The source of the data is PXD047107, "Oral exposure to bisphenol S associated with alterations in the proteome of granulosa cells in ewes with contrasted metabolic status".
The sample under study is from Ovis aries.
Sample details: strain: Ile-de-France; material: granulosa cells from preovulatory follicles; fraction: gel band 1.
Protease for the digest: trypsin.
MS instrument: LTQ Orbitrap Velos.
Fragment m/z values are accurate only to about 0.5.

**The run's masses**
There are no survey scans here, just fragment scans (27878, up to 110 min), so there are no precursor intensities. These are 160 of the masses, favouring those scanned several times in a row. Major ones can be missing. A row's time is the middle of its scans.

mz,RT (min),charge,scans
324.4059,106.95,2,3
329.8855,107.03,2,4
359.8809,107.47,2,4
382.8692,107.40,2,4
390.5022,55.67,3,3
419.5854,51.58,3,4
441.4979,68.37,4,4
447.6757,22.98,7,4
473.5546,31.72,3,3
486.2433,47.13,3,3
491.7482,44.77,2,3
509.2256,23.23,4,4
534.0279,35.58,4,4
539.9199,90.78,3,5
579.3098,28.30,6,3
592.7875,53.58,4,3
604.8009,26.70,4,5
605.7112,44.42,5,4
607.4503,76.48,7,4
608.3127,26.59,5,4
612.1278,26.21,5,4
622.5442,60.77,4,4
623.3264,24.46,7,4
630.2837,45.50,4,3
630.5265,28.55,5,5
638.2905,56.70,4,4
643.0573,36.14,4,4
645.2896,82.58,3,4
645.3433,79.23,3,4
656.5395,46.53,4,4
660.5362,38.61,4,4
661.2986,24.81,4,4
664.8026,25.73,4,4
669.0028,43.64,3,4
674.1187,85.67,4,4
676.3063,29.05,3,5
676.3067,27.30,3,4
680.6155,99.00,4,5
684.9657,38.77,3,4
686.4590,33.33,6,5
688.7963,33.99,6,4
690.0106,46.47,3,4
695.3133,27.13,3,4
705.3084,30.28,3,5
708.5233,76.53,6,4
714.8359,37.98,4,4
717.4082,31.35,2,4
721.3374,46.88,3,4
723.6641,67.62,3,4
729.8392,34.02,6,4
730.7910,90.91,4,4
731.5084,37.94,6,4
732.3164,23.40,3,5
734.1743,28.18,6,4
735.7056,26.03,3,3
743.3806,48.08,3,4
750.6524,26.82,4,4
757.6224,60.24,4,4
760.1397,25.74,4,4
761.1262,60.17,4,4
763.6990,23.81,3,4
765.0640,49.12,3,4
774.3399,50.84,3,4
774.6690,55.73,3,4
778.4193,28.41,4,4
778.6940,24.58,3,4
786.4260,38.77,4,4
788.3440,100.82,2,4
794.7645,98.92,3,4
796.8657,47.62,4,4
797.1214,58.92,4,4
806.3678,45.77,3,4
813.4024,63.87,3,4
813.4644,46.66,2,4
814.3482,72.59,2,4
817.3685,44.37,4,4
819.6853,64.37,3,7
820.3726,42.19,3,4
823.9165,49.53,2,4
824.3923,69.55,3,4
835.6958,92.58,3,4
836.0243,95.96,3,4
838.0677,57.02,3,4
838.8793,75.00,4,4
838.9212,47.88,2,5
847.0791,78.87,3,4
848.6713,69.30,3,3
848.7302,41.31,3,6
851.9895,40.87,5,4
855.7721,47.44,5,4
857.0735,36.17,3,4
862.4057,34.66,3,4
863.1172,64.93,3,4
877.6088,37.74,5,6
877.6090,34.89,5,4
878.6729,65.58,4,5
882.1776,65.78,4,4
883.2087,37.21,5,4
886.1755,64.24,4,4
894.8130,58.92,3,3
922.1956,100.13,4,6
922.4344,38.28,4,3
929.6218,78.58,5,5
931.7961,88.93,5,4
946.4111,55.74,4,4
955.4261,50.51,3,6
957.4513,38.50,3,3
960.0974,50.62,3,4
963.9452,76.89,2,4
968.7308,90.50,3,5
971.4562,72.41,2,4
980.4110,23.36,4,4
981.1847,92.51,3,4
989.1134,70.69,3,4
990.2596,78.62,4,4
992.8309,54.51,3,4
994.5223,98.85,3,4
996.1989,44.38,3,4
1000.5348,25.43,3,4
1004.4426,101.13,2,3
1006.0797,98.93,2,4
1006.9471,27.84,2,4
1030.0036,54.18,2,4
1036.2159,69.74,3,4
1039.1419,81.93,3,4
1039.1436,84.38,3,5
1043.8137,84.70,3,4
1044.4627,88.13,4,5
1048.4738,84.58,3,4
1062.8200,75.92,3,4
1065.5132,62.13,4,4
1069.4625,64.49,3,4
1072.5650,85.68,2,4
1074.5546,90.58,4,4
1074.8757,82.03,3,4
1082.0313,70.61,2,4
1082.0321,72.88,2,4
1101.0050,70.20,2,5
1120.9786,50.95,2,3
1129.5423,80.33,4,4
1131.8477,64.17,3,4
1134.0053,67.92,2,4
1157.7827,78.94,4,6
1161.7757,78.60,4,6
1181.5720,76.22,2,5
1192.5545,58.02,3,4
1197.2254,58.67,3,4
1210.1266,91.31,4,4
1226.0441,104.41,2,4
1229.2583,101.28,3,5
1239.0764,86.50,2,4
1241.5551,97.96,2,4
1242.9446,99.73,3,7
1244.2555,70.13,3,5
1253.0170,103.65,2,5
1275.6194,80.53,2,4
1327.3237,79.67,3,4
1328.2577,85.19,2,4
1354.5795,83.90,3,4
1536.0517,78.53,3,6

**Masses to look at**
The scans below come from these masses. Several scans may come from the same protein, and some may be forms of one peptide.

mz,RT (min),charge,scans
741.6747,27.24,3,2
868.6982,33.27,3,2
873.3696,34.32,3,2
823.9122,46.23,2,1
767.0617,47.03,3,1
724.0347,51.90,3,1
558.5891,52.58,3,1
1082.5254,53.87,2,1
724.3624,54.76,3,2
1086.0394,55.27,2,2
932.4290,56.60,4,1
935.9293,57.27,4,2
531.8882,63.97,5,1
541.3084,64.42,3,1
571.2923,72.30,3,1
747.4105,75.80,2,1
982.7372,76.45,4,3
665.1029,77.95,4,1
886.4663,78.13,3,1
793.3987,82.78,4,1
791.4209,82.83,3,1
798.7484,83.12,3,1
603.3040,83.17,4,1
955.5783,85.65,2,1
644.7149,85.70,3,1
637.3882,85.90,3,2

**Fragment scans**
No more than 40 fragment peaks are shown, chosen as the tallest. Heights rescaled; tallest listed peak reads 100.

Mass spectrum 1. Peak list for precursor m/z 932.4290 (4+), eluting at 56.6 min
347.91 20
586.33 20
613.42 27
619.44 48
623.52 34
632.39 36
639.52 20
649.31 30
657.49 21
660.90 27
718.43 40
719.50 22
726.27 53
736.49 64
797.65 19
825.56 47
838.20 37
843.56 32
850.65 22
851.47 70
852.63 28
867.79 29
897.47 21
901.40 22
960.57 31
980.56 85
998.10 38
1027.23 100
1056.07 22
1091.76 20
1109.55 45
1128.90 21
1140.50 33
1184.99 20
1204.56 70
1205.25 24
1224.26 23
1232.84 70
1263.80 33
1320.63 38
Fragment annotation:
y5: 649.31
y6 +S: 736.49
y7 +D: 851.47
y8 +E: 980.56
y9 +E: 1109.55
y11 +PG: 1263.80
y12 +G: 1320.63
y15^2 +PEQ: 838.20
b6: 657.49
b16^3: 623.52
b20^2: 1140.50
b21^2 +Q: 1204.56
b22^2 +G: 1232.84
b27^3: 998.10
b6-18: 639.52
y11^2 or y5-17: 632.39
b18^2 or b28^3: 1027.23
y7 isotope: 852.63
Best candidate: ADDKVQPGEQC(+57.02)LYILHANPEQGPGEEDSNC(+57.02)VTR (confidence 90%)

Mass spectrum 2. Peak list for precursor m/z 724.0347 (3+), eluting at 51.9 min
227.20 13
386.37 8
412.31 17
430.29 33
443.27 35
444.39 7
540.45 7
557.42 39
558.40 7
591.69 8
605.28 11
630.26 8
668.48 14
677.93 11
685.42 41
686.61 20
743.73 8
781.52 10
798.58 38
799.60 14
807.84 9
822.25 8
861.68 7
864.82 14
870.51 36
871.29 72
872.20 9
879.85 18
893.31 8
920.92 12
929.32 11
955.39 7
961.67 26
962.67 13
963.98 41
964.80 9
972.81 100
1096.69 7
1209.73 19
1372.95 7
Fragment annotation:
y3 +PNR: 386.37
y4 +G: 443.27
y5 +N: 557.42
y6 +Q: 685.42
y7 +L: 798.58
y8 +Y: 961.67
y14^2: 822.25
y15^2 +D: 879.85
y16^2 +V: 929.32
y17^2 +S: 972.81
b2 +LI: 227.20
b10: 1096.69
b11 +I: 1209.73
b11^2: 605.28
b12 +Y: 1372.95
b13^2 +L: 743.73
b14^2 +Q: 807.84
b15^2 +N: 864.82
b16^2 +G: 893.31
y6-17: 668.48
y7-17: 781.52
y15-18^2: 870.51
b12-18^2: 677.93
y4 isotope: 444.39
y5 isotope: 558.40
y6 isotope: 686.61
y7 isotope: 799.60
y8 isotope: 962.67
Best candidate: LISVDTEHSNIYLQNGPNR (confidence 99%)

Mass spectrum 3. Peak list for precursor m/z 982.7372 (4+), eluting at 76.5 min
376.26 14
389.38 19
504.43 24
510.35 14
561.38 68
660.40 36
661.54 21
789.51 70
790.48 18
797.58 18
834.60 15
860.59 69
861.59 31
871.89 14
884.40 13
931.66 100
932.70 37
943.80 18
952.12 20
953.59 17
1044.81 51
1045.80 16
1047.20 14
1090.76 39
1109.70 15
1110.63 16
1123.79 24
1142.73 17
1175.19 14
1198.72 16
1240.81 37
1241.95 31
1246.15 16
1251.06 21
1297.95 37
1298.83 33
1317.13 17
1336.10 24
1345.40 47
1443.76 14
Fragment annotation:
y3 +TIR: 389.38
y4 +D: 504.43
y5 +G: 561.38
y6 +V: 660.40
y7 +E: 789.51
y8 +A: 860.59
y9 +A: 931.66
y10 +I: 1044.81
y12 +PV: 1240.81
y13 +G: 1297.95
b3-18: 376.26
y7 isotope: 790.48
y8 isotope: 861.59
y9 isotope: 932.70
y10 isotope: 1045.80
y12 isotope: 1241.95
y13 isotope: 1298.83
Best candidate: EYTDASFSNQKERGPEEEHLGILGPVIAAEVGDTIR (confidence 90%)

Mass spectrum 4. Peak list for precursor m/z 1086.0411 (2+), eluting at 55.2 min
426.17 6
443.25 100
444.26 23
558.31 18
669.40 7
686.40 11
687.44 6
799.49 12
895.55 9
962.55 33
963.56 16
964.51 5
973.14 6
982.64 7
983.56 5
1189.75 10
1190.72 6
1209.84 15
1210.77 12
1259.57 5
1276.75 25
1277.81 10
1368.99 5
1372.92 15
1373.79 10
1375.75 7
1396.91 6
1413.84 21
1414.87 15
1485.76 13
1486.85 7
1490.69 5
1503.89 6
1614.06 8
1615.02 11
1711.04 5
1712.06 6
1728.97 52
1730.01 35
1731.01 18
Compared with scan 2, the neutral mass is about 0.99 Da heavier. Recurring here: scan 2's b11, b12, y4 and y17^2.
Fragment annotation:
y4: 443.25
y5 +N(+0.98): 558.31
y6 +Q: 686.40
y7 +L: 799.49
y8 +Y: 962.55
y10 +NI: 1189.75
y11 +S: 1276.75
y12 +H: 1413.84
y17^2: 973.14
b8: 895.55
b9 +S: 982.64
b11 +NI: 1209.84
b12 +Y: 1372.92
b13 +L: 1485.76
b14 +Q: 1614.06
b15 +N(+0.98): 1728.97
y6-17: 669.40
y11-17: 1259.57
y12-17: 1396.91
b15-18: 1711.04
b15-17: 1712.06
y4 isotope: 444.26
y6 isotope: 687.44
y8 isotope: 963.56
b9 isotope: 983.56
y10 isotope: 1190.72
b11 isotope: 1210.77
y11 isotope: 1277.81
b12 isotope: 1373.79
y12 isotope: 1414.87
b13 isotope: 1486.85
b15 isotope: 1730.01
Best candidate: LISVDTEHSNIYLQN(+0.98)GPNR (confidence 95%)

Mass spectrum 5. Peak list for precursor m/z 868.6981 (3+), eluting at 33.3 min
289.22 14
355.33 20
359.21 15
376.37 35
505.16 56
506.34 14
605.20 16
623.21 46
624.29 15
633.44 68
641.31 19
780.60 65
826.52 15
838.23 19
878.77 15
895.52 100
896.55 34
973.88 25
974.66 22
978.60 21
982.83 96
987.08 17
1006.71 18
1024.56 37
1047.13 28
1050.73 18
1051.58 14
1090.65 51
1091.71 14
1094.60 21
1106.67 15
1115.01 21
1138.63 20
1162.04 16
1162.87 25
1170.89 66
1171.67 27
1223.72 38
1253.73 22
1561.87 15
Fragment annotation:
y2 +NR: 289.22
y3 +S: 376.37
y5 +QE: 633.44
y6 +F: 780.60
y7 +D: 895.52
y8 +E: 1024.56
y9 +N: 1138.63
y10 +D: 1253.73
y15^3: 623.21
y16^2 +P: 982.83
y17^2 +E: 1047.13
y18^2 +S: 1090.65
y19^2 +C(+57.02): 1170.89
b5: 641.31
b9: 1094.60
b10 +E: 1223.72
b17^2: 1050.73
b18^2 +E: 1115.01
y3-17: 359.21
y7 isotope: 896.55
Best candidate: TYC(+57.02)SEPEKVEQDNEDFQESNR (confidence 99%)

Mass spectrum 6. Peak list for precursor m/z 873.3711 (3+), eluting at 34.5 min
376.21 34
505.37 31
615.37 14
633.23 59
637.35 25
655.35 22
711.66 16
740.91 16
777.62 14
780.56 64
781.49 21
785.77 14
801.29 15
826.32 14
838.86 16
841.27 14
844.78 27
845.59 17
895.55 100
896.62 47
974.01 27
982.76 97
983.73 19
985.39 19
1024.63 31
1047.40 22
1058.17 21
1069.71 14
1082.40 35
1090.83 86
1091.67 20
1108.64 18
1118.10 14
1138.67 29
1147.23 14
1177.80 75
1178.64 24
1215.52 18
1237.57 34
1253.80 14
Relative to scan 5, the neutral mass is about 14.02 Da heavier. The peaks in common include that scan's y6, y7, y8, y9, y10, y16^2, y17^2 and y18^2. Shifted by that mass, divided by the ion's charge: that scan's b5 to 655.35, b9 to 1108.64, b10 to 1237.57, y19^2 to 1177.80.
Fragment annotation:
y3 +SNR: 376.21
y4 +E: 505.37
y5 +Q: 633.23
y6 +F: 780.56
y7 +D: 895.55
y8 +E: 1024.63
y9 +N: 1138.67
y10 +D: 1253.80
y16^2: 982.76
y17^2 +E: 1047.40
y18^2 +S: 1090.83
y19^2 +C(+71.04): 1177.80
y19^3: 785.77
b5: 655.35
b9: 1108.64
b10 +E: 1237.57
b12^2 +QD: 740.91
y5-18: 615.37
b5-18: 637.35
y6 isotope: 781.49
y7 isotope: 896.62
Best candidate: TYC(+71.04)SEPEKVEQDNEDFQESNR (confidence 70%)

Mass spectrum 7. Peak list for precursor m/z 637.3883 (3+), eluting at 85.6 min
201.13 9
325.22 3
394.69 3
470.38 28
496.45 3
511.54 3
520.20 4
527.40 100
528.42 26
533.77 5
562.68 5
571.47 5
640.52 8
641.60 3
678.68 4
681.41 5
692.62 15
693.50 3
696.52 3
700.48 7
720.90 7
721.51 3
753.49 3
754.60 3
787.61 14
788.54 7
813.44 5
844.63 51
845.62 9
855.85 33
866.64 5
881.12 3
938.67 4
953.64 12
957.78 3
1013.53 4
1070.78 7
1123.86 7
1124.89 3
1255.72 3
Fragment annotation:
y4: 470.38
y5 +G: 527.40
y6 +L: 640.52
y7 +F: 787.61
y8 +G: 844.63
y9 +L: 957.78
y15^2: 855.85
b2 +TV: 201.13
b5 +IEK: 571.47
b8 +PVW: 953.64
b10 +LG: 1123.86
b10^2: 562.68
b12^2 +FL: 692.62
b13^2 +G: 720.90
y5 isotope: 528.42
y6 isotope: 641.60
y7 isotope: 788.54
y8 isotope: 845.62
b10 isotope: 1124.89
Best candidate: TVIEKPVWLGFLGPIIK (confidence 99%)

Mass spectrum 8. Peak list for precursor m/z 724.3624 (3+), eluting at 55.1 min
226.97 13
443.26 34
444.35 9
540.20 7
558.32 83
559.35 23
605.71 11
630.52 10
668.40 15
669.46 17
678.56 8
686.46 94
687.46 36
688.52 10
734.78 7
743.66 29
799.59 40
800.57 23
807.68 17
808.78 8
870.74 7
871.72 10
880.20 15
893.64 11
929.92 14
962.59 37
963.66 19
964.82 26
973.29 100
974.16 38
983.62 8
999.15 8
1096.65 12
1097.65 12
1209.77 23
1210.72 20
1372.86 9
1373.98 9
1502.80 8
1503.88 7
Same neutral mass as scan 4, at another charge and at about the same time. Shared peaks include scan 4's b11, b12, y4, y5, y6, y7, y8 and y17^2.
Fragment annotation:
y4: 443.26
y5 +N(+0.98): 558.32
y6 +Q: 686.46
y7 +L: 799.59
y8 +Y: 962.59
y15^2: 880.20
y16^2 +V: 929.92
y17^2 +S: 973.29
b10: 1096.65
b11 +I: 1209.77
b11^2: 605.71
b12 +Y: 1372.86
b13^2 +L: 743.66
b14^2 +Q: 807.68
b16^2 +N(+0.98)G: 893.64
b18^2 +PN: 999.15
y6-18: 668.40
y6-17: 669.46
b13-18^2: 734.78
y4 isotope: 444.35
y5 isotope: 559.35
y6 isotope: 687.46
y7 isotope: 800.57
y8 isotope: 963.66
b11 isotope: 1210.72
b12 isotope: 1373.98
Best candidate: LISVDTEHSNIYLQN(+0.98)GPNR (confidence 95%); LISVDTEHSNIYLQNGPN(+0.98)R (confidence 5%)

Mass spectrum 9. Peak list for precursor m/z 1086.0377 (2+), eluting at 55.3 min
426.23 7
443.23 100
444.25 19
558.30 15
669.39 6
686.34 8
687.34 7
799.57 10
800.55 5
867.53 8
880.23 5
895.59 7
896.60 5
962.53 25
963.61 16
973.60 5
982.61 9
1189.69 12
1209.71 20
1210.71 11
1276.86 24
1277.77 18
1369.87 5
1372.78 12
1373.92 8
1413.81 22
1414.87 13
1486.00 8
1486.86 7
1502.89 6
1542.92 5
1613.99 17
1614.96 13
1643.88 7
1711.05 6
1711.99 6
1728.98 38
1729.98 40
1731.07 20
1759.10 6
Same neutral mass as scan 8, in a different charge state and at about the same time. Recurring here: scan 8's b11, b12, y4, y5, y6, y7, y8 and y15^2.
Fragment annotation:
y4: 443.23
y5 +N(+0.98): 558.30
y6 +Q: 686.34
y7 +L: 799.57
y8 +Y: 962.53
y10 +NI: 1189.69
y11 +S: 1276.86
y12 +H: 1413.81
y13 +E: 1542.92
y14 +T: 1643.88
y15 +D: 1759.10
y15^2: 880.23
b8: 895.59
b9 +S: 982.61
b11 +NI: 1209.71
b12 +Y: 1372.78
b13 +L: 1486.00
b14 +Q: 1613.99
b15 +N(+0.98): 1728.98
y4-17: 426.23
y6-17: 669.39
b15-18: 1711.05
a8: 867.53
y4 isotope: 444.25
y7 isotope: 800.55
y8 isotope: 963.61
b11 isotope: 1210.71
y11 isotope: 1277.77
b12 isotope: 1373.92
y12 isotope: 1414.87
b13 isotope: 1486.86
b14 isotope: 1614.96
b15 isotope: 1729.98
Best candidate: LISVDTEHSNIYLQN(+0.98)GPNR (confidence 95%)

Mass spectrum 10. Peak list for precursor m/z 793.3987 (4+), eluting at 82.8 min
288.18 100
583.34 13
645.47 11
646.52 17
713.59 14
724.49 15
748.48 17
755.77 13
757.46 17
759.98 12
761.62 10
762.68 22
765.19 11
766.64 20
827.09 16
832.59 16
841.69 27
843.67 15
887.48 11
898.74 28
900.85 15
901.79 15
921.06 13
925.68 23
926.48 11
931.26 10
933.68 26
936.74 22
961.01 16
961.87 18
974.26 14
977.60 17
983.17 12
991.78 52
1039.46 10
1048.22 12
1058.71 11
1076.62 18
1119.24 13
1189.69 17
Fragment annotation:
y2 +LR: 288.18
y13^2: 724.49
y14^2 +A: 759.98
y15^2 +Y: 841.69
y16^2 +N: 898.74
y17^2 +W: 991.78
y18^2 +I: 1048.22
b8: 977.60
b9 +V: 1076.62
b10 +I: 1189.69
b13^2 +WNY: 827.09
b17-18^2: 974.26
Best candidate: HYYIAAEEVIWNYAPSGIDAFTKENLR (confidence 90%)

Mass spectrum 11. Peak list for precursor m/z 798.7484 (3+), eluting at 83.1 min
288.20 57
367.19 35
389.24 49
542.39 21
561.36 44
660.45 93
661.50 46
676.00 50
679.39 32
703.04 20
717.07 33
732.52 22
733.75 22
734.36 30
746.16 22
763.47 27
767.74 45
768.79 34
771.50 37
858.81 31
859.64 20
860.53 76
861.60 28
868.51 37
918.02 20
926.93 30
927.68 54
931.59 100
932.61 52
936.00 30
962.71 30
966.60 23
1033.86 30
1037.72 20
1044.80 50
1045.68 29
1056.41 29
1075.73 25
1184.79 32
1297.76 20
Fragment annotation: no ion series assigned
Best candidate: unknown

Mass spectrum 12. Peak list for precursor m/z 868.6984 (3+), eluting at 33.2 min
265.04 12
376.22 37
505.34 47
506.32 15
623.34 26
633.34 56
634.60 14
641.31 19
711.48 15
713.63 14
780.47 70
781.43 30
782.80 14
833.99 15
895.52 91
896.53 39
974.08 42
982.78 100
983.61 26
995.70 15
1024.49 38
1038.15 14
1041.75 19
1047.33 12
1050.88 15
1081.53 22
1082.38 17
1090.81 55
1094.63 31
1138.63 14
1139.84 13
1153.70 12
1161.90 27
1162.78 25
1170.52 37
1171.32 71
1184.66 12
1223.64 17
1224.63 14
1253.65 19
Same precursor as scan 5 and at about the same time. Shared peaks include that scan's y7, y8, y9, y10, y16^2, y17^2, y18^2 and y19^2.
Fragment annotation:
y3 +SNR: 376.22
y4 +E: 505.34
y5 +Q: 633.34
y6 +F: 780.47
y7 +D: 895.52
y8 +E: 1024.49
y9 +N: 1138.63
y10 +D: 1253.65
y16^2: 982.78
y17^2 +E: 1047.33
y18^2 +S: 1090.81
y19^2 +C(+57.02): 1170.52
b5: 641.31
b9: 1094.63
b10 +E: 1223.64
b17^2: 1050.88
y17-18^2: 1038.15
y18-18^2: 1081.53
b17-18^2: 1041.75
b5-18 or y15^3: 623.34
y4 isotope: 506.32
y6 isotope: 781.43
y7 isotope: 896.53
b10 isotope: 1224.63
Best candidate: TYC(+57.02)SEPEKVEQDNEDFQESNR (confidence 99%)

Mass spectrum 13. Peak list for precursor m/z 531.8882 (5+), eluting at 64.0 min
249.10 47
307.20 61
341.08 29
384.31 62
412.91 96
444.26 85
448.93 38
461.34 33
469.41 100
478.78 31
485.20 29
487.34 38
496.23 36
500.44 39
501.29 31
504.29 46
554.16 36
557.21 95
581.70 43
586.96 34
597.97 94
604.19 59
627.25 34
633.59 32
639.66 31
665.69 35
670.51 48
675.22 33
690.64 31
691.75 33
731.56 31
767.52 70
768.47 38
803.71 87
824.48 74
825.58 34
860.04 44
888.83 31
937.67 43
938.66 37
Fragment annotation:
y2 +C(+57.02)K: 307.20
y3 +H: 444.26
y4 +I: 557.21
y5 +L: 670.51
y6 +P: 767.52
y7 +G: 824.48
y8 +I: 937.67
y12^2: 633.59
b11^2: 639.66
b13^2 +IA: 731.56
b15^2 +SG: 803.71
a2: 249.10
b8^2 or y8^2: 469.41
y16^2 or b16^2: 860.04
y6 isotope: 768.47
y7 isotope: 825.58
Best candidate: IYHSHIDAPKDIASGLIGPLIHC(+57.02)K (confidence 99%)

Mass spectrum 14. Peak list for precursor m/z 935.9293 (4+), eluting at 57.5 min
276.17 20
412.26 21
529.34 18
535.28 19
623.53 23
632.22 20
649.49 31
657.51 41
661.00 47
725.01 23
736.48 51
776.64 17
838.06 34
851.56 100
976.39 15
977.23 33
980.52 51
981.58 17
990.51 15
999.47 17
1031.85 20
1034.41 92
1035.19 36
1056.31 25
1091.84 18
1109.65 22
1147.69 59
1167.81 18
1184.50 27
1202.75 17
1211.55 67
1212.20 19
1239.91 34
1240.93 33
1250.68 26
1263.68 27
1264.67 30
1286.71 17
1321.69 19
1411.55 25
Fragment annotation:
y2 +TR: 276.17
y4 +C(+57.02)V: 535.28
y5 +N: 649.49
y6 +S: 736.48
y7 +D: 851.56
y8 +E: 980.52
y9 +E: 1109.65
y11 +PG: 1263.68
y12^2 +G: 661.00
y13^2 +Q: 725.01
y15^2 +PE: 838.06
b5: 529.34
b6 +Q: 657.51
b17^2: 977.23
b18^2 +N: 1034.41
b21^2 +PEQ: 1211.55
b22^2 +G: 1239.91
b28^3: 1031.85
b4-18: 412.26
y8 isotope: 981.58
Best candidate: ADDKVQPGE(+14.02)QC(+57.02)LYILHANPEQGPGEEDSNC(+57.02)VTR (confidence 30%)

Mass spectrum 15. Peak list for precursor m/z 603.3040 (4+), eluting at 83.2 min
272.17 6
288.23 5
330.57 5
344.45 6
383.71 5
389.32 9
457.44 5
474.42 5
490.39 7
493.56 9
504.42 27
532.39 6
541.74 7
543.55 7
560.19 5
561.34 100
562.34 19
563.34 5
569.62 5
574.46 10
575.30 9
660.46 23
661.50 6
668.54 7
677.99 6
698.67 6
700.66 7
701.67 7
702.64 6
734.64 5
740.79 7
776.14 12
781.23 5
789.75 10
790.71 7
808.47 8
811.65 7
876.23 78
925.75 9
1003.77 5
Fragment annotation: no ion series assigned
Best candidate: none found

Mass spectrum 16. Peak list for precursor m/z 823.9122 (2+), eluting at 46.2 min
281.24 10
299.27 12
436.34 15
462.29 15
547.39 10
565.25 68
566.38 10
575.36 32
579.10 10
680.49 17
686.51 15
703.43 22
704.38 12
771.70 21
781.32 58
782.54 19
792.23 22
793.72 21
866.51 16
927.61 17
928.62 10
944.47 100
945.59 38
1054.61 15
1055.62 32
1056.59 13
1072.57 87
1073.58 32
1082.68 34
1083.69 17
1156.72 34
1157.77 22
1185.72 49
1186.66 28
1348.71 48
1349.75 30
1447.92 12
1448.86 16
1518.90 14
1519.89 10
Fragment annotation:
y3 +NFR: 436.34
y4 +E: 565.25
y5 +D: 680.49
y6 +T: 781.32
y7 +Y: 944.47
y8 +Q: 1072.57
y9 +L: 1185.72
y10 +Y: 1348.71
y11 +V: 1447.92
y12 +A: 1518.90
b3 +KAV: 299.27
b4 +Y: 462.29
b5 +L: 575.36
b6 +Q: 703.43
b7 +Y: 866.51
b9 +TD: 1082.68
b3-18: 281.24
b6-17: 686.51
a5 or y4-18: 547.39
y8-18 or a9: 1054.61
y4 isotope: 566.38
b6 isotope: 704.38
y7 isotope: 945.59
y8 isotope: 1073.58
b9 isotope: 1083.69
y9 isotope: 1186.66
y10 isotope: 1349.75
y12 isotope: 1519.89
Best candidate: KAVYLQYTDENFR (confidence 99%)

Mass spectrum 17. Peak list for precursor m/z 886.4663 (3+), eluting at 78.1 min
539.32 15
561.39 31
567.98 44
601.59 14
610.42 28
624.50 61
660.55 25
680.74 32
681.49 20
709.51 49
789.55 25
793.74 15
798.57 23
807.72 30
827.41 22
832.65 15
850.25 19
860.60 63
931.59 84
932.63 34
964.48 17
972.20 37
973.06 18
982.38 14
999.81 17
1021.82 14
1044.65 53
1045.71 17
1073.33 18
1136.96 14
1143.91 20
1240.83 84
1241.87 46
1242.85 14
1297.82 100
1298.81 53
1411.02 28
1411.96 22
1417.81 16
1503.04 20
Compared with scan 3, this peptide measures about 1270.54 Da lighter. Shared peaks include scan 3's y5, y6, y7, y8, y9, y10, y12 and y13.
Fragment annotation:
y5: 561.39
y6 +V: 660.55
y7 +E: 789.55
y8 +A: 860.60
y9 +A: 931.59
y10 +I: 1044.65
y11 +V: 1143.91
y12 +P: 1240.83
y13 +G: 1297.82
y14 +L: 1411.02
b7: 827.41
b8 +H: 964.48
b9^2 +L: 539.32
b10^2 +G: 567.98
b11^2 +I: 624.50
b12^2 +L: 680.74
b13 +G: 1417.81
b13^2: 709.51
b15^2 +PV: 807.72
b19^2: 999.81
b15-18^2: 798.57
y9 isotope: 932.63
y10 isotope: 1045.71
y12 isotope: 1241.87
y13 isotope: 1298.81
y14 isotope: 1411.96
Best candidate: ERGPEEEHLGILGPVIAAEVGDTIR (confidence 99%)

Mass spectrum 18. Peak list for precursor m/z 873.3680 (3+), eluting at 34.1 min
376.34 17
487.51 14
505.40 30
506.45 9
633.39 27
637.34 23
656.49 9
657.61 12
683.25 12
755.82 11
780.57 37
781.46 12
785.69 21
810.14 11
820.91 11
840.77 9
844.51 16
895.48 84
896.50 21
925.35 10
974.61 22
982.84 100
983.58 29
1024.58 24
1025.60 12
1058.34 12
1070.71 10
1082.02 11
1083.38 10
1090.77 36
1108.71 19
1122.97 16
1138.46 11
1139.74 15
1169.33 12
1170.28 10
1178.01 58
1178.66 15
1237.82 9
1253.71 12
Against scan 12, this peptide measures about 14.01 Da heavier. Shared peaks include that scan's y4, y5, y6, y7, y8, y10, y16^2 and y18^2. Moved by the same mass: that scan's b9 to 1108.71, b10 to 1237.82.
Fragment annotation:
y3 +SNR: 376.34
y4 +E: 505.40
y5 +Q: 633.39
y6 +F: 780.57
y7 +D: 895.48
y8 +E: 1024.58
y10 +DN: 1253.71
y12^2 +EQ: 755.82
y16^2: 982.84
y18^2 +SE: 1090.77
y19^3 +C(+71.04): 785.69
b9: 1108.71
b10 +E: 1237.82
b5-18: 637.34
y4 isotope: 506.45
y6 isotope: 781.46
y7 isotope: 896.50
y8 isotope: 1025.60
Best candidate: TYC(+71.04)SEPEKVEQDNEDFQESNR (confidence 70%)

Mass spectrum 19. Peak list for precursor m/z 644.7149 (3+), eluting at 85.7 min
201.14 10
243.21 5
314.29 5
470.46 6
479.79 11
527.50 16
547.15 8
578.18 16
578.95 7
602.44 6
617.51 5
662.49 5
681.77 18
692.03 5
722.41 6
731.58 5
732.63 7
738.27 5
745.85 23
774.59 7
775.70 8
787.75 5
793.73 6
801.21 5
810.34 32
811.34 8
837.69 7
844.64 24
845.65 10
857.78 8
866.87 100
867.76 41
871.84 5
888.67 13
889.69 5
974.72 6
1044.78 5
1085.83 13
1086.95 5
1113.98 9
Fragment annotation: no ion series assigned
Best candidate: not identified

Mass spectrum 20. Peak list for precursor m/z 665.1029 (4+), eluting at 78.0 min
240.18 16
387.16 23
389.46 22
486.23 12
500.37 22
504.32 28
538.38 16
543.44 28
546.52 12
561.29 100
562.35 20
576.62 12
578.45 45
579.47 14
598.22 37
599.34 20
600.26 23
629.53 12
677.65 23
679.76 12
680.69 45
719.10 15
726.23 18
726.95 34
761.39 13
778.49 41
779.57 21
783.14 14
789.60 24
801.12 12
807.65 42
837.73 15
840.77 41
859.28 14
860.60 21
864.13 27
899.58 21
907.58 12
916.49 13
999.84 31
The same neutral mass as scan 17, in a different charge state and at about the same time. Recurring here: scan 17's b12^2, b15^2, b19^2, y5, y7 and y8.
Fragment annotation:
y3 +TIR: 389.46
y4 +D: 504.32
y5 +G: 561.29
y7 +EV: 789.60
y8 +A: 860.60
y18^2: 916.49
b12^2: 680.69
b15^2 +GPV: 807.65
b16^2 +I: 864.13
b16^3: 576.62
b17^2 +A: 899.58
b17^3: 600.26
b19^2 +AE: 999.84
b21^3 +VG: 719.10
y5-18: 543.44
y5 isotope: 562.35
Best candidate: ERGPEEEHLGILGPVIAAEVGDTIR (confidence 90%)

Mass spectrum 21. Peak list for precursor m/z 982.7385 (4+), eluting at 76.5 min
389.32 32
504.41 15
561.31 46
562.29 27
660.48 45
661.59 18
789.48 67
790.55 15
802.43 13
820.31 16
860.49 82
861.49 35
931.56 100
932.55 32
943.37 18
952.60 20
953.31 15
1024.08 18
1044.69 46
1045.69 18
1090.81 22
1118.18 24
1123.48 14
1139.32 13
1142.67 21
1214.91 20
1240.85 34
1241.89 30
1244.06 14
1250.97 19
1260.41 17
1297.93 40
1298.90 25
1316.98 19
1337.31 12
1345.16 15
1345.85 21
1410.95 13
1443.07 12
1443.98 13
The same precursor as scan 3 and at about the same time. Recurring here: that scan's y5, y6, y7, y8, y9, y10, y12 and y13.
Fragment annotation:
y3 +TIR: 389.32
y4 +D: 504.41
y5 +G: 561.31
y6 +V: 660.48
y7 +E: 789.48
y8 +A: 860.49
y9 +A: 931.56
y10 +I: 1044.69
y12 +PV: 1240.85
y13 +G: 1297.93
y14 +L: 1410.95
b19^2: 1118.18
b21^3 +LG: 802.43
b26^2: 1443.07
b31^3: 1123.48
b32^3 +G: 1142.67
y6 isotope: 661.59
y7 isotope: 790.55
y8 isotope: 861.49
y9 isotope: 932.55
y10 isotope: 1045.69
y12 isotope: 1241.89
y13 isotope: 1298.90
Best candidate: EYTDASFSNQKERGPEEEHLGILGPVIAAEVGDTIR (confidence 90%)

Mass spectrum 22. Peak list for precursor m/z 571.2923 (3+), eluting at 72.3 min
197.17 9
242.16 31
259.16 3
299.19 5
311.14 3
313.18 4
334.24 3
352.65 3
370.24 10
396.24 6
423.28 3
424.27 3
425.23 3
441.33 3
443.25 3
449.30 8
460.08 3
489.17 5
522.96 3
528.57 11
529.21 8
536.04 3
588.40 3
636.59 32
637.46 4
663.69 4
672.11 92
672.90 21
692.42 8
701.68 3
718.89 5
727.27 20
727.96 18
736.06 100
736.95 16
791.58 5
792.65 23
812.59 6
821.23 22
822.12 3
Fragment annotation:
y3 +C(+71.04)KK: 449.30
y5 +QD: 692.42
y6 +V: 791.58
y6^2: 396.24
y9^2 +FFW: 636.59
y10^2 +A: 672.11
y11^2 +Q: 736.06
y12^2 +L: 792.65
y13^2 +G: 821.23
b3 +AGL: 242.16
b4 +Q: 370.24
b5 +A: 441.33
b6 +F: 588.40
b5-18: 423.28
b5-17: 424.27
Best candidate: AGLQAFFWVQDC(+71.04)KK (confidence 75%)

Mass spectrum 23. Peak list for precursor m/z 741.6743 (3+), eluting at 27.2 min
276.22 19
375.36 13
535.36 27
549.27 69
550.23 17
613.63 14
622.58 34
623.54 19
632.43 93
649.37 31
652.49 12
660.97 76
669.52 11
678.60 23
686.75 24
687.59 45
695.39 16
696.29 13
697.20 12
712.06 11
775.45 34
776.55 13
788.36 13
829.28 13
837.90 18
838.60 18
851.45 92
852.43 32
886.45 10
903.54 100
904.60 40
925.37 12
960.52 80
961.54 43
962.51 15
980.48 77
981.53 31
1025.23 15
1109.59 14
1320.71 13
Against scan 1, the neutral mass is about 1503.69 Da lighter. Recurring here: that scan's y5, y7, y8, y9, y12 and y15^2.
Fragment annotation:
y2 +TR: 276.22
y3 +V: 375.36
y4 +C(+57.02): 535.36
y5 +N: 649.37
y7 +DS: 851.45
y8 +E: 980.48
y9 +E: 1109.59
y11^2 +PG: 632.43
y12 +G: 1320.71
y12^2: 660.97
y15^2 +PEQ: 837.90
b5: 549.27
b7 +PE: 775.45
b8 +Q: 903.54
b9 +G: 960.52
b12^2 +PGE: 622.58
b13^2 +E: 686.75
b17^2: 925.37
b19^2 +VT: 1025.23
b12-18^2: 613.63
b5 isotope: 550.23
b7 isotope: 776.55
y7 isotope: 852.43
b8 isotope: 904.60
b9 isotope: 961.54
y8 isotope: 981.53
Best candidate: ILHANPEQGPGEEDSNC(+57.02)VTR (confidence 99%)

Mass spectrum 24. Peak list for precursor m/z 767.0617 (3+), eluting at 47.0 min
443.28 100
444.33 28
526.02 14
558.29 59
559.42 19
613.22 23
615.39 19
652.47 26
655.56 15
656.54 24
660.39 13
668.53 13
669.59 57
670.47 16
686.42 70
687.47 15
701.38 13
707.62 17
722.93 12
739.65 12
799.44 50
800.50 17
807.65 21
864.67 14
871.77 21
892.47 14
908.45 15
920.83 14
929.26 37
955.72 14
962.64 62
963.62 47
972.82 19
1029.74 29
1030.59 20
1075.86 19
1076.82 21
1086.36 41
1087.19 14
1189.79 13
Relative to scan 4, the neutral mass is about 128.10 Da heavier. The peaks in common include scan 4's y4, y5, y6, y7, y8 and y10.
Fragment annotation:
y4: 443.28
y5 +N(+0.98): 558.29
y6 +Q: 686.42
y7 +L: 799.44
y8 +Y: 962.64
y9 +I: 1075.86
y10 +N: 1189.79
y12^2 +HS: 707.62
y18^2: 1029.74
y19^2 +L: 1086.36
b6: 656.54
b11^2: 613.22
b12^2 +I: 669.59
b14^2 +YL: 807.65
b15^2 +Q: 871.77
b16^2 +N(+0.98): 929.26
y4 isotope: 444.33
y5 isotope: 559.42
y6 isotope: 687.47
y7 isotope: 800.50
y8 isotope: 963.62
Best candidate: KLISVDTEHSNIYLQN(+0.98)GPNR (confidence 85%); KLISVDTEHSNIYLQNGPN(+0.98)R (confidence 10%)

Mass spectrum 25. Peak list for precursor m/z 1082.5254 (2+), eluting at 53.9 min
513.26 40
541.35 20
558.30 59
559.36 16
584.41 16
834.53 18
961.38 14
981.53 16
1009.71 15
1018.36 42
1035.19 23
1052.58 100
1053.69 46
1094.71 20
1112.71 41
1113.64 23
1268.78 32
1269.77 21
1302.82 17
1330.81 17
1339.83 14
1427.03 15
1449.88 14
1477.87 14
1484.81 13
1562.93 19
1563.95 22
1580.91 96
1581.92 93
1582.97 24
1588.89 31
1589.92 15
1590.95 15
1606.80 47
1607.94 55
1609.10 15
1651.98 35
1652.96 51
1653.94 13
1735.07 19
Fragment annotation:
y5: 558.30
y7 +FE: 834.53
y8 +F: 981.53
y9 +A: 1052.58
y11 +SE: 1268.78
y12 +A: 1339.83
y13 +S: 1427.03
y15 +PG: 1580.91
y16 +A: 1651.98
y18^2 +LR: 961.38
y19^2 +N: 1018.36
b4: 513.26
b5 +A: 584.41
b11: 1112.71
b13 +AF: 1330.81
b14 +F: 1477.87
b15 +E: 1606.80
b16 +Q: 1735.07
y5-17: 541.35
y15-18: 1562.93
y15-17: 1563.95
b11-18: 1094.71
b15-18: 1588.89
a13: 1302.82
a14: 1449.88
y5 isotope: 559.36
y9 isotope: 1053.69
b11 isotope: 1113.64
y11 isotope: 1269.77
y15 isotope: 1581.92
b15 isotope: 1607.94
Best candidate: ENLRAPGSASEAFFEQGPTR (confidence 99%)

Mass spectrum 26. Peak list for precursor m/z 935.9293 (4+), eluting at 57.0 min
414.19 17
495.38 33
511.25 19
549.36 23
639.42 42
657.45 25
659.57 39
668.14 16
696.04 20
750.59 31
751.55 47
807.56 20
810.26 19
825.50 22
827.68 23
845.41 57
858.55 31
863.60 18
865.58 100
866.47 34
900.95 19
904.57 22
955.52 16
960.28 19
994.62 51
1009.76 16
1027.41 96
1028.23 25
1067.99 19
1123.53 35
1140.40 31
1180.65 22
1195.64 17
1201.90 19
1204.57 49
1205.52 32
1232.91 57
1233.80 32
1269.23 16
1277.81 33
Fragment annotation:
y4: 549.36
y6 +SN: 750.59
y7 +D: 865.58
y8 +E: 994.62
y9 +E: 1123.53
y10 +G: 1180.65
y11 +P: 1277.81
y12^2 +G: 668.14
b6: 657.45
b18^2: 1027.41
b20^2 +PE: 1140.40
b21^2 +Q: 1204.57
b22^2 +G: 1232.91
b6-18 or y11^2: 639.42
y7 isotope: 866.47
Best candidate: ADDKVQPGEQC(+57.02)LYILHANPEQGPGEEDSNC(+71.04)VTR (confidence 35%)

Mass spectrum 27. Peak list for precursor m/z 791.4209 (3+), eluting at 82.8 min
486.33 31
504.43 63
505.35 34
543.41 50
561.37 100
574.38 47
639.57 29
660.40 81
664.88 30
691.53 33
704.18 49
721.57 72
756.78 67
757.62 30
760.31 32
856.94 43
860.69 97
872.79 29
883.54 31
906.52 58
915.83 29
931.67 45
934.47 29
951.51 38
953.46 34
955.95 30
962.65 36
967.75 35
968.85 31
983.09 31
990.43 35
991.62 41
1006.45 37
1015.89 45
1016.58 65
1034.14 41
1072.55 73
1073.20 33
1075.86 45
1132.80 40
Against scan 17, this peptide measures about 285.14 Da lighter. Shared peaks include that scan's y5, y6, y8 and y9. Shifted by that mass, divided by the ion's charge: scan 17's b13 to 1132.80 (b11 here), b15^2 to 664.88 (b13^2 here), y7 to 504.43 (y4 here).
Fragment annotation:
y4: 504.43
y5 +G: 561.37
y6 +V: 660.40
y8 +AE: 860.69
y9 +A: 931.67
b9: 962.65
b10 +L: 1075.86
b11 +G: 1132.80
b13^2 +PV: 664.88
b14^2 +I: 721.57
b18^2: 906.52
Best candidate: GPEEEHLGILGPVIAAEVGDTIR (confidence 90%)

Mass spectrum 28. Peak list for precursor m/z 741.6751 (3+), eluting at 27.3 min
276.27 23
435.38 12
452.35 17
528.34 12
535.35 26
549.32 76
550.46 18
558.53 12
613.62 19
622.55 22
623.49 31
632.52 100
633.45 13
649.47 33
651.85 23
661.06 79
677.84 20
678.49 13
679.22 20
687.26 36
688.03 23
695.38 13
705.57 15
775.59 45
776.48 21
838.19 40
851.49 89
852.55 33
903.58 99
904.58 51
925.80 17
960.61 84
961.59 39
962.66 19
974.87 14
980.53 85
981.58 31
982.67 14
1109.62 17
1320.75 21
The same precursor as scan 23 and at about the same time. Recurring here: scan 23's y5, y7, y8, y9, y11^2, y12, y12^2 and y15^2.
Fragment annotation:
y2 +TR: 276.27
y4 +C(+57.02)V: 535.35
y5 +N: 649.47
y7 +DS: 851.49
y8 +E: 980.53
y9 +E: 1109.62
y11^2 +PG: 632.52
y12 +G: 1320.75
y12^2: 661.06
y15^2 +PEQ: 838.19
b4: 435.38
b7 +NPE: 775.59
b8 +Q: 903.58
b8^2: 452.35
b9 +G: 960.61
b12^2 +PGE: 622.55
b13^2 +E: 687.26
b18^2: 974.87
y11-18^2: 623.49
y12-18^2: 651.85
b12-18^2: 613.62
b13-18^2: 677.84
b7 isotope: 776.48
y7 isotope: 852.55
b8 isotope: 904.58
b9 isotope: 961.59
y8 isotope: 981.58
Best candidate: ILHANPEQGPGEEDSNC(+57.02)VTR (confidence 99%)

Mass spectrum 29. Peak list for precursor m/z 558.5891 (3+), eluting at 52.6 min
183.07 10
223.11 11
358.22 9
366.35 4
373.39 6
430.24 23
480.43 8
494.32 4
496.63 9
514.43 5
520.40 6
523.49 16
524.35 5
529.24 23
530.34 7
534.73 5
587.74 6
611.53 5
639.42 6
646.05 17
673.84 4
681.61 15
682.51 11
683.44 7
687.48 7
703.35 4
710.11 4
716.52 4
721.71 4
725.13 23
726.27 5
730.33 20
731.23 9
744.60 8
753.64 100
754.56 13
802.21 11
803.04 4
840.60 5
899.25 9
Fragment annotation:
y3 +PTR: 373.39
y4 +G: 430.24
y6 +EQ: 687.48
y11^2: 646.05
y12^2 +A: 681.61
y13^2 +S: 725.13
y14^2 +G: 753.64
y15^2 +P: 802.21
b10^2: 494.32
y14-18^2: 744.60
Best candidate: APGSASEAFFEQGPTR plus a sodium ion in place of a proton (+21.982 Da), site not determined (confidence 90%)

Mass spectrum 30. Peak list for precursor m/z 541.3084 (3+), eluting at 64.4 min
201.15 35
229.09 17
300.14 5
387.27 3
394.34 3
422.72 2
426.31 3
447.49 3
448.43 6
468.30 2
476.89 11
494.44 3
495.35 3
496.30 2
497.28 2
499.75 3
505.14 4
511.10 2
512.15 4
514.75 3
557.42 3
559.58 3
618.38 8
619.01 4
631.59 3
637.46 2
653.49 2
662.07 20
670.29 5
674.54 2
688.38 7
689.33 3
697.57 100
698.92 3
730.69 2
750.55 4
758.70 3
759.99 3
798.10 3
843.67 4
Fragment annotation:
y7^2: 448.43
y8^2 +G: 476.89
y11^2 +GLI: 618.38
y12^2 +S: 662.07
y13^2 +A: 697.57
b2 +DI: 229.09
b3 +A: 300.14
b4 +S: 387.27
b6 +GL: 557.42
b7 +I: 670.29
b13^2: 674.54
a2: 201.15
Best candidate: DIASGLIGPLIHC(+57.02)KK (confidence 99%)

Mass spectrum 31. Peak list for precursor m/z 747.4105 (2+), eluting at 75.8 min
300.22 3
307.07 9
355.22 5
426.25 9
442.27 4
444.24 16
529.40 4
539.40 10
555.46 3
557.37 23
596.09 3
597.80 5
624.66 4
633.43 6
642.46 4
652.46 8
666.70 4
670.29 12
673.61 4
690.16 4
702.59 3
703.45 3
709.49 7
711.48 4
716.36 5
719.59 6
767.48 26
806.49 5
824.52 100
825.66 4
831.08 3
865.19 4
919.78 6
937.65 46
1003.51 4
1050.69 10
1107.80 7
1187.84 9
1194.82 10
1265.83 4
Against scan 13, this peptide measures about 1161.60 Da lighter. The peaks in common include that scan's y2, y6, y7 and y12^2.
Fragment annotation:
y2 +C(+57.02)K: 307.07
y6: 767.48
y7 +G: 824.52
y10 +GLI: 1107.80
y11 +S: 1194.82
y12 +A: 1265.83
y12^2: 633.43
y13^2 +I: 690.16
b3 +DIA: 300.22
b12: 1187.84
b8-18: 709.49
a6: 529.40
a7: 642.46
b5-18 or y3-18: 426.25
y3 or b5: 444.24
b6-18 or y4-18: 539.40
y4 or b6: 557.37
b7-18 or y5-18: 652.46
y5 or b7: 670.29
y8 or b10: 937.65
y9 or b11: 1050.69
y7 isotope: 825.66
Best candidate: DIASGLIGPLIHC(+57.02)K (confidence 99%)

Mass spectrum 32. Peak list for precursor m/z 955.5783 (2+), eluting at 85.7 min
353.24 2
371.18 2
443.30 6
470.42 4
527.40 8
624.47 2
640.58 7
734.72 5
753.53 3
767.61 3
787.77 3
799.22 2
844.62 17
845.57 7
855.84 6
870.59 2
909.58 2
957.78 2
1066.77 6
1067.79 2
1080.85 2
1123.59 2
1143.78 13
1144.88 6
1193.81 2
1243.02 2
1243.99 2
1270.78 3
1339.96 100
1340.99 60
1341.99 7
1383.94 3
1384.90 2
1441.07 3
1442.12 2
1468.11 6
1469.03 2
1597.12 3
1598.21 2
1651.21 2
The same neutral mass as scan 7, at another charge and at about the same time. The peaks in common include that scan's y4, y5, y7, y8, y9 and y15^2.
Fragment annotation:
y4: 470.42
y5 +G: 527.40
y7 +FL: 787.77
y8 +G: 844.62
y9 +L: 957.78
y10 +W: 1143.78
y11 +V: 1243.02
y12 +P: 1339.96
y13 +K: 1468.11
y13^2: 734.72
y14 +E: 1597.12
y15^2 +I: 855.84
b4: 443.30
b7 +KPV: 767.61
b9 +WL: 1066.77
b11 +GF: 1270.78
b12 +L: 1383.94
b13 +G: 1441.07
b15 +PI: 1651.21
y8 isotope: 845.57
b9 isotope: 1067.79
y10 isotope: 1144.88
y11 isotope: 1243.99
y12 isotope: 1340.99
b12 isotope: 1384.90
b13 isotope: 1442.12
y13 isotope: 1469.03
y14 isotope: 1598.21
Best candidate: TVIEKPVWLGFLGPIIK (confidence 99%)

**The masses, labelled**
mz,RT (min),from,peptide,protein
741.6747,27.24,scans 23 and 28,ILHANPEQGPGEEDSNC(+57.02)VTR,CP
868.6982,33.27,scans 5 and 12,TYC(+57.02)SEPEKVEQDNEDFQESNR,CP
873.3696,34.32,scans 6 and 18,TYC(+71.04)SEPEKVEQDNEDFQESNR (uncertain),"CP, if the peptide is right"
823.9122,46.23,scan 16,KAVYLQYTDENFR,CP
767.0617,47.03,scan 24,KLISVDTEHSNIYLQN(+0.98)GPNR (site uncertain),CP
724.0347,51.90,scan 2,LISVDTEHSNIYLQNGPNR,CP
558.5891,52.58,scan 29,APGSASEAFFEQGPTR + a sodium ion in place of a proton (+21.982 Da) (site open),CP
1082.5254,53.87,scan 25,ENLRAPGSASEAFFEQGPTR,CP
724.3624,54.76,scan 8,LISVDTEHSNIYLQN(+0.98)GPNR (site uncertain),CP
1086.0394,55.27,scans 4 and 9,LISVDTEHSNIYLQN(+0.98)GPNR,CP
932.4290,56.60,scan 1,ADDKVQPGEQC(+57.02)LYILHANPEQGPGEEDSNC(+57.02)VTR,CP
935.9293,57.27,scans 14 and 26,ADDKVQPGEQC(+57.02)LYILHANPEQGPGEEDSNC(+71.04)VTR (only a guess),"CP, if the peptide is right"
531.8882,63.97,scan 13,IYHSHIDAPKDIASGLIGPLIHC(+57.02)K,CP
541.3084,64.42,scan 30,DIASGLIGPLIHC(+57.02)KK,CP
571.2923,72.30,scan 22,AGLQAFFWVQDC(+71.04)KK (uncertain),"CP, if the peptide is right"
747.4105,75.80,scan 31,DIASGLIGPLIHC(+57.02)K,CP
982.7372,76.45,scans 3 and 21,EYTDASFSNQKERGPEEEHLGILGPVIAAEVGDTIR,CP
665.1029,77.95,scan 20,ERGPEEEHLGILGPVIAAEVGDTIR,CP
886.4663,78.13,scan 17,ERGPEEEHLGILGPVIAAEVGDTIR,CP
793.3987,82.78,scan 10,HYYIAAEEVIWNYAPSGIDAFTKENLR,CP
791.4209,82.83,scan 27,GPEEEHLGILGPVIAAEVGDTIR,CP
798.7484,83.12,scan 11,unassigned,-
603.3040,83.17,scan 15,unassigned,-
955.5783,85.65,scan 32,TVIEKPVWLGFLGPIIK,CP
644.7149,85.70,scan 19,unassigned,-
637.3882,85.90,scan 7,TVIEKPVWLGFLGPIIK,CP

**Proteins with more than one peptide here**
- Scans 1, 2, 3, 4, 5, 7, 8, 9, 10, 12, 13, 16, 17, 20, 21, 23, 24, 25, 27, 28, 29, 30, 31 and 32: 16 peptides of Ceruloplasmin (CP, Q9XT27). These scans cover residues 43-62, 69-98, 145-202, 238-258, 373-415 and 427-462 of its 1048 residues. Scans 6, 14, 18, 22 and 26 may belong here too.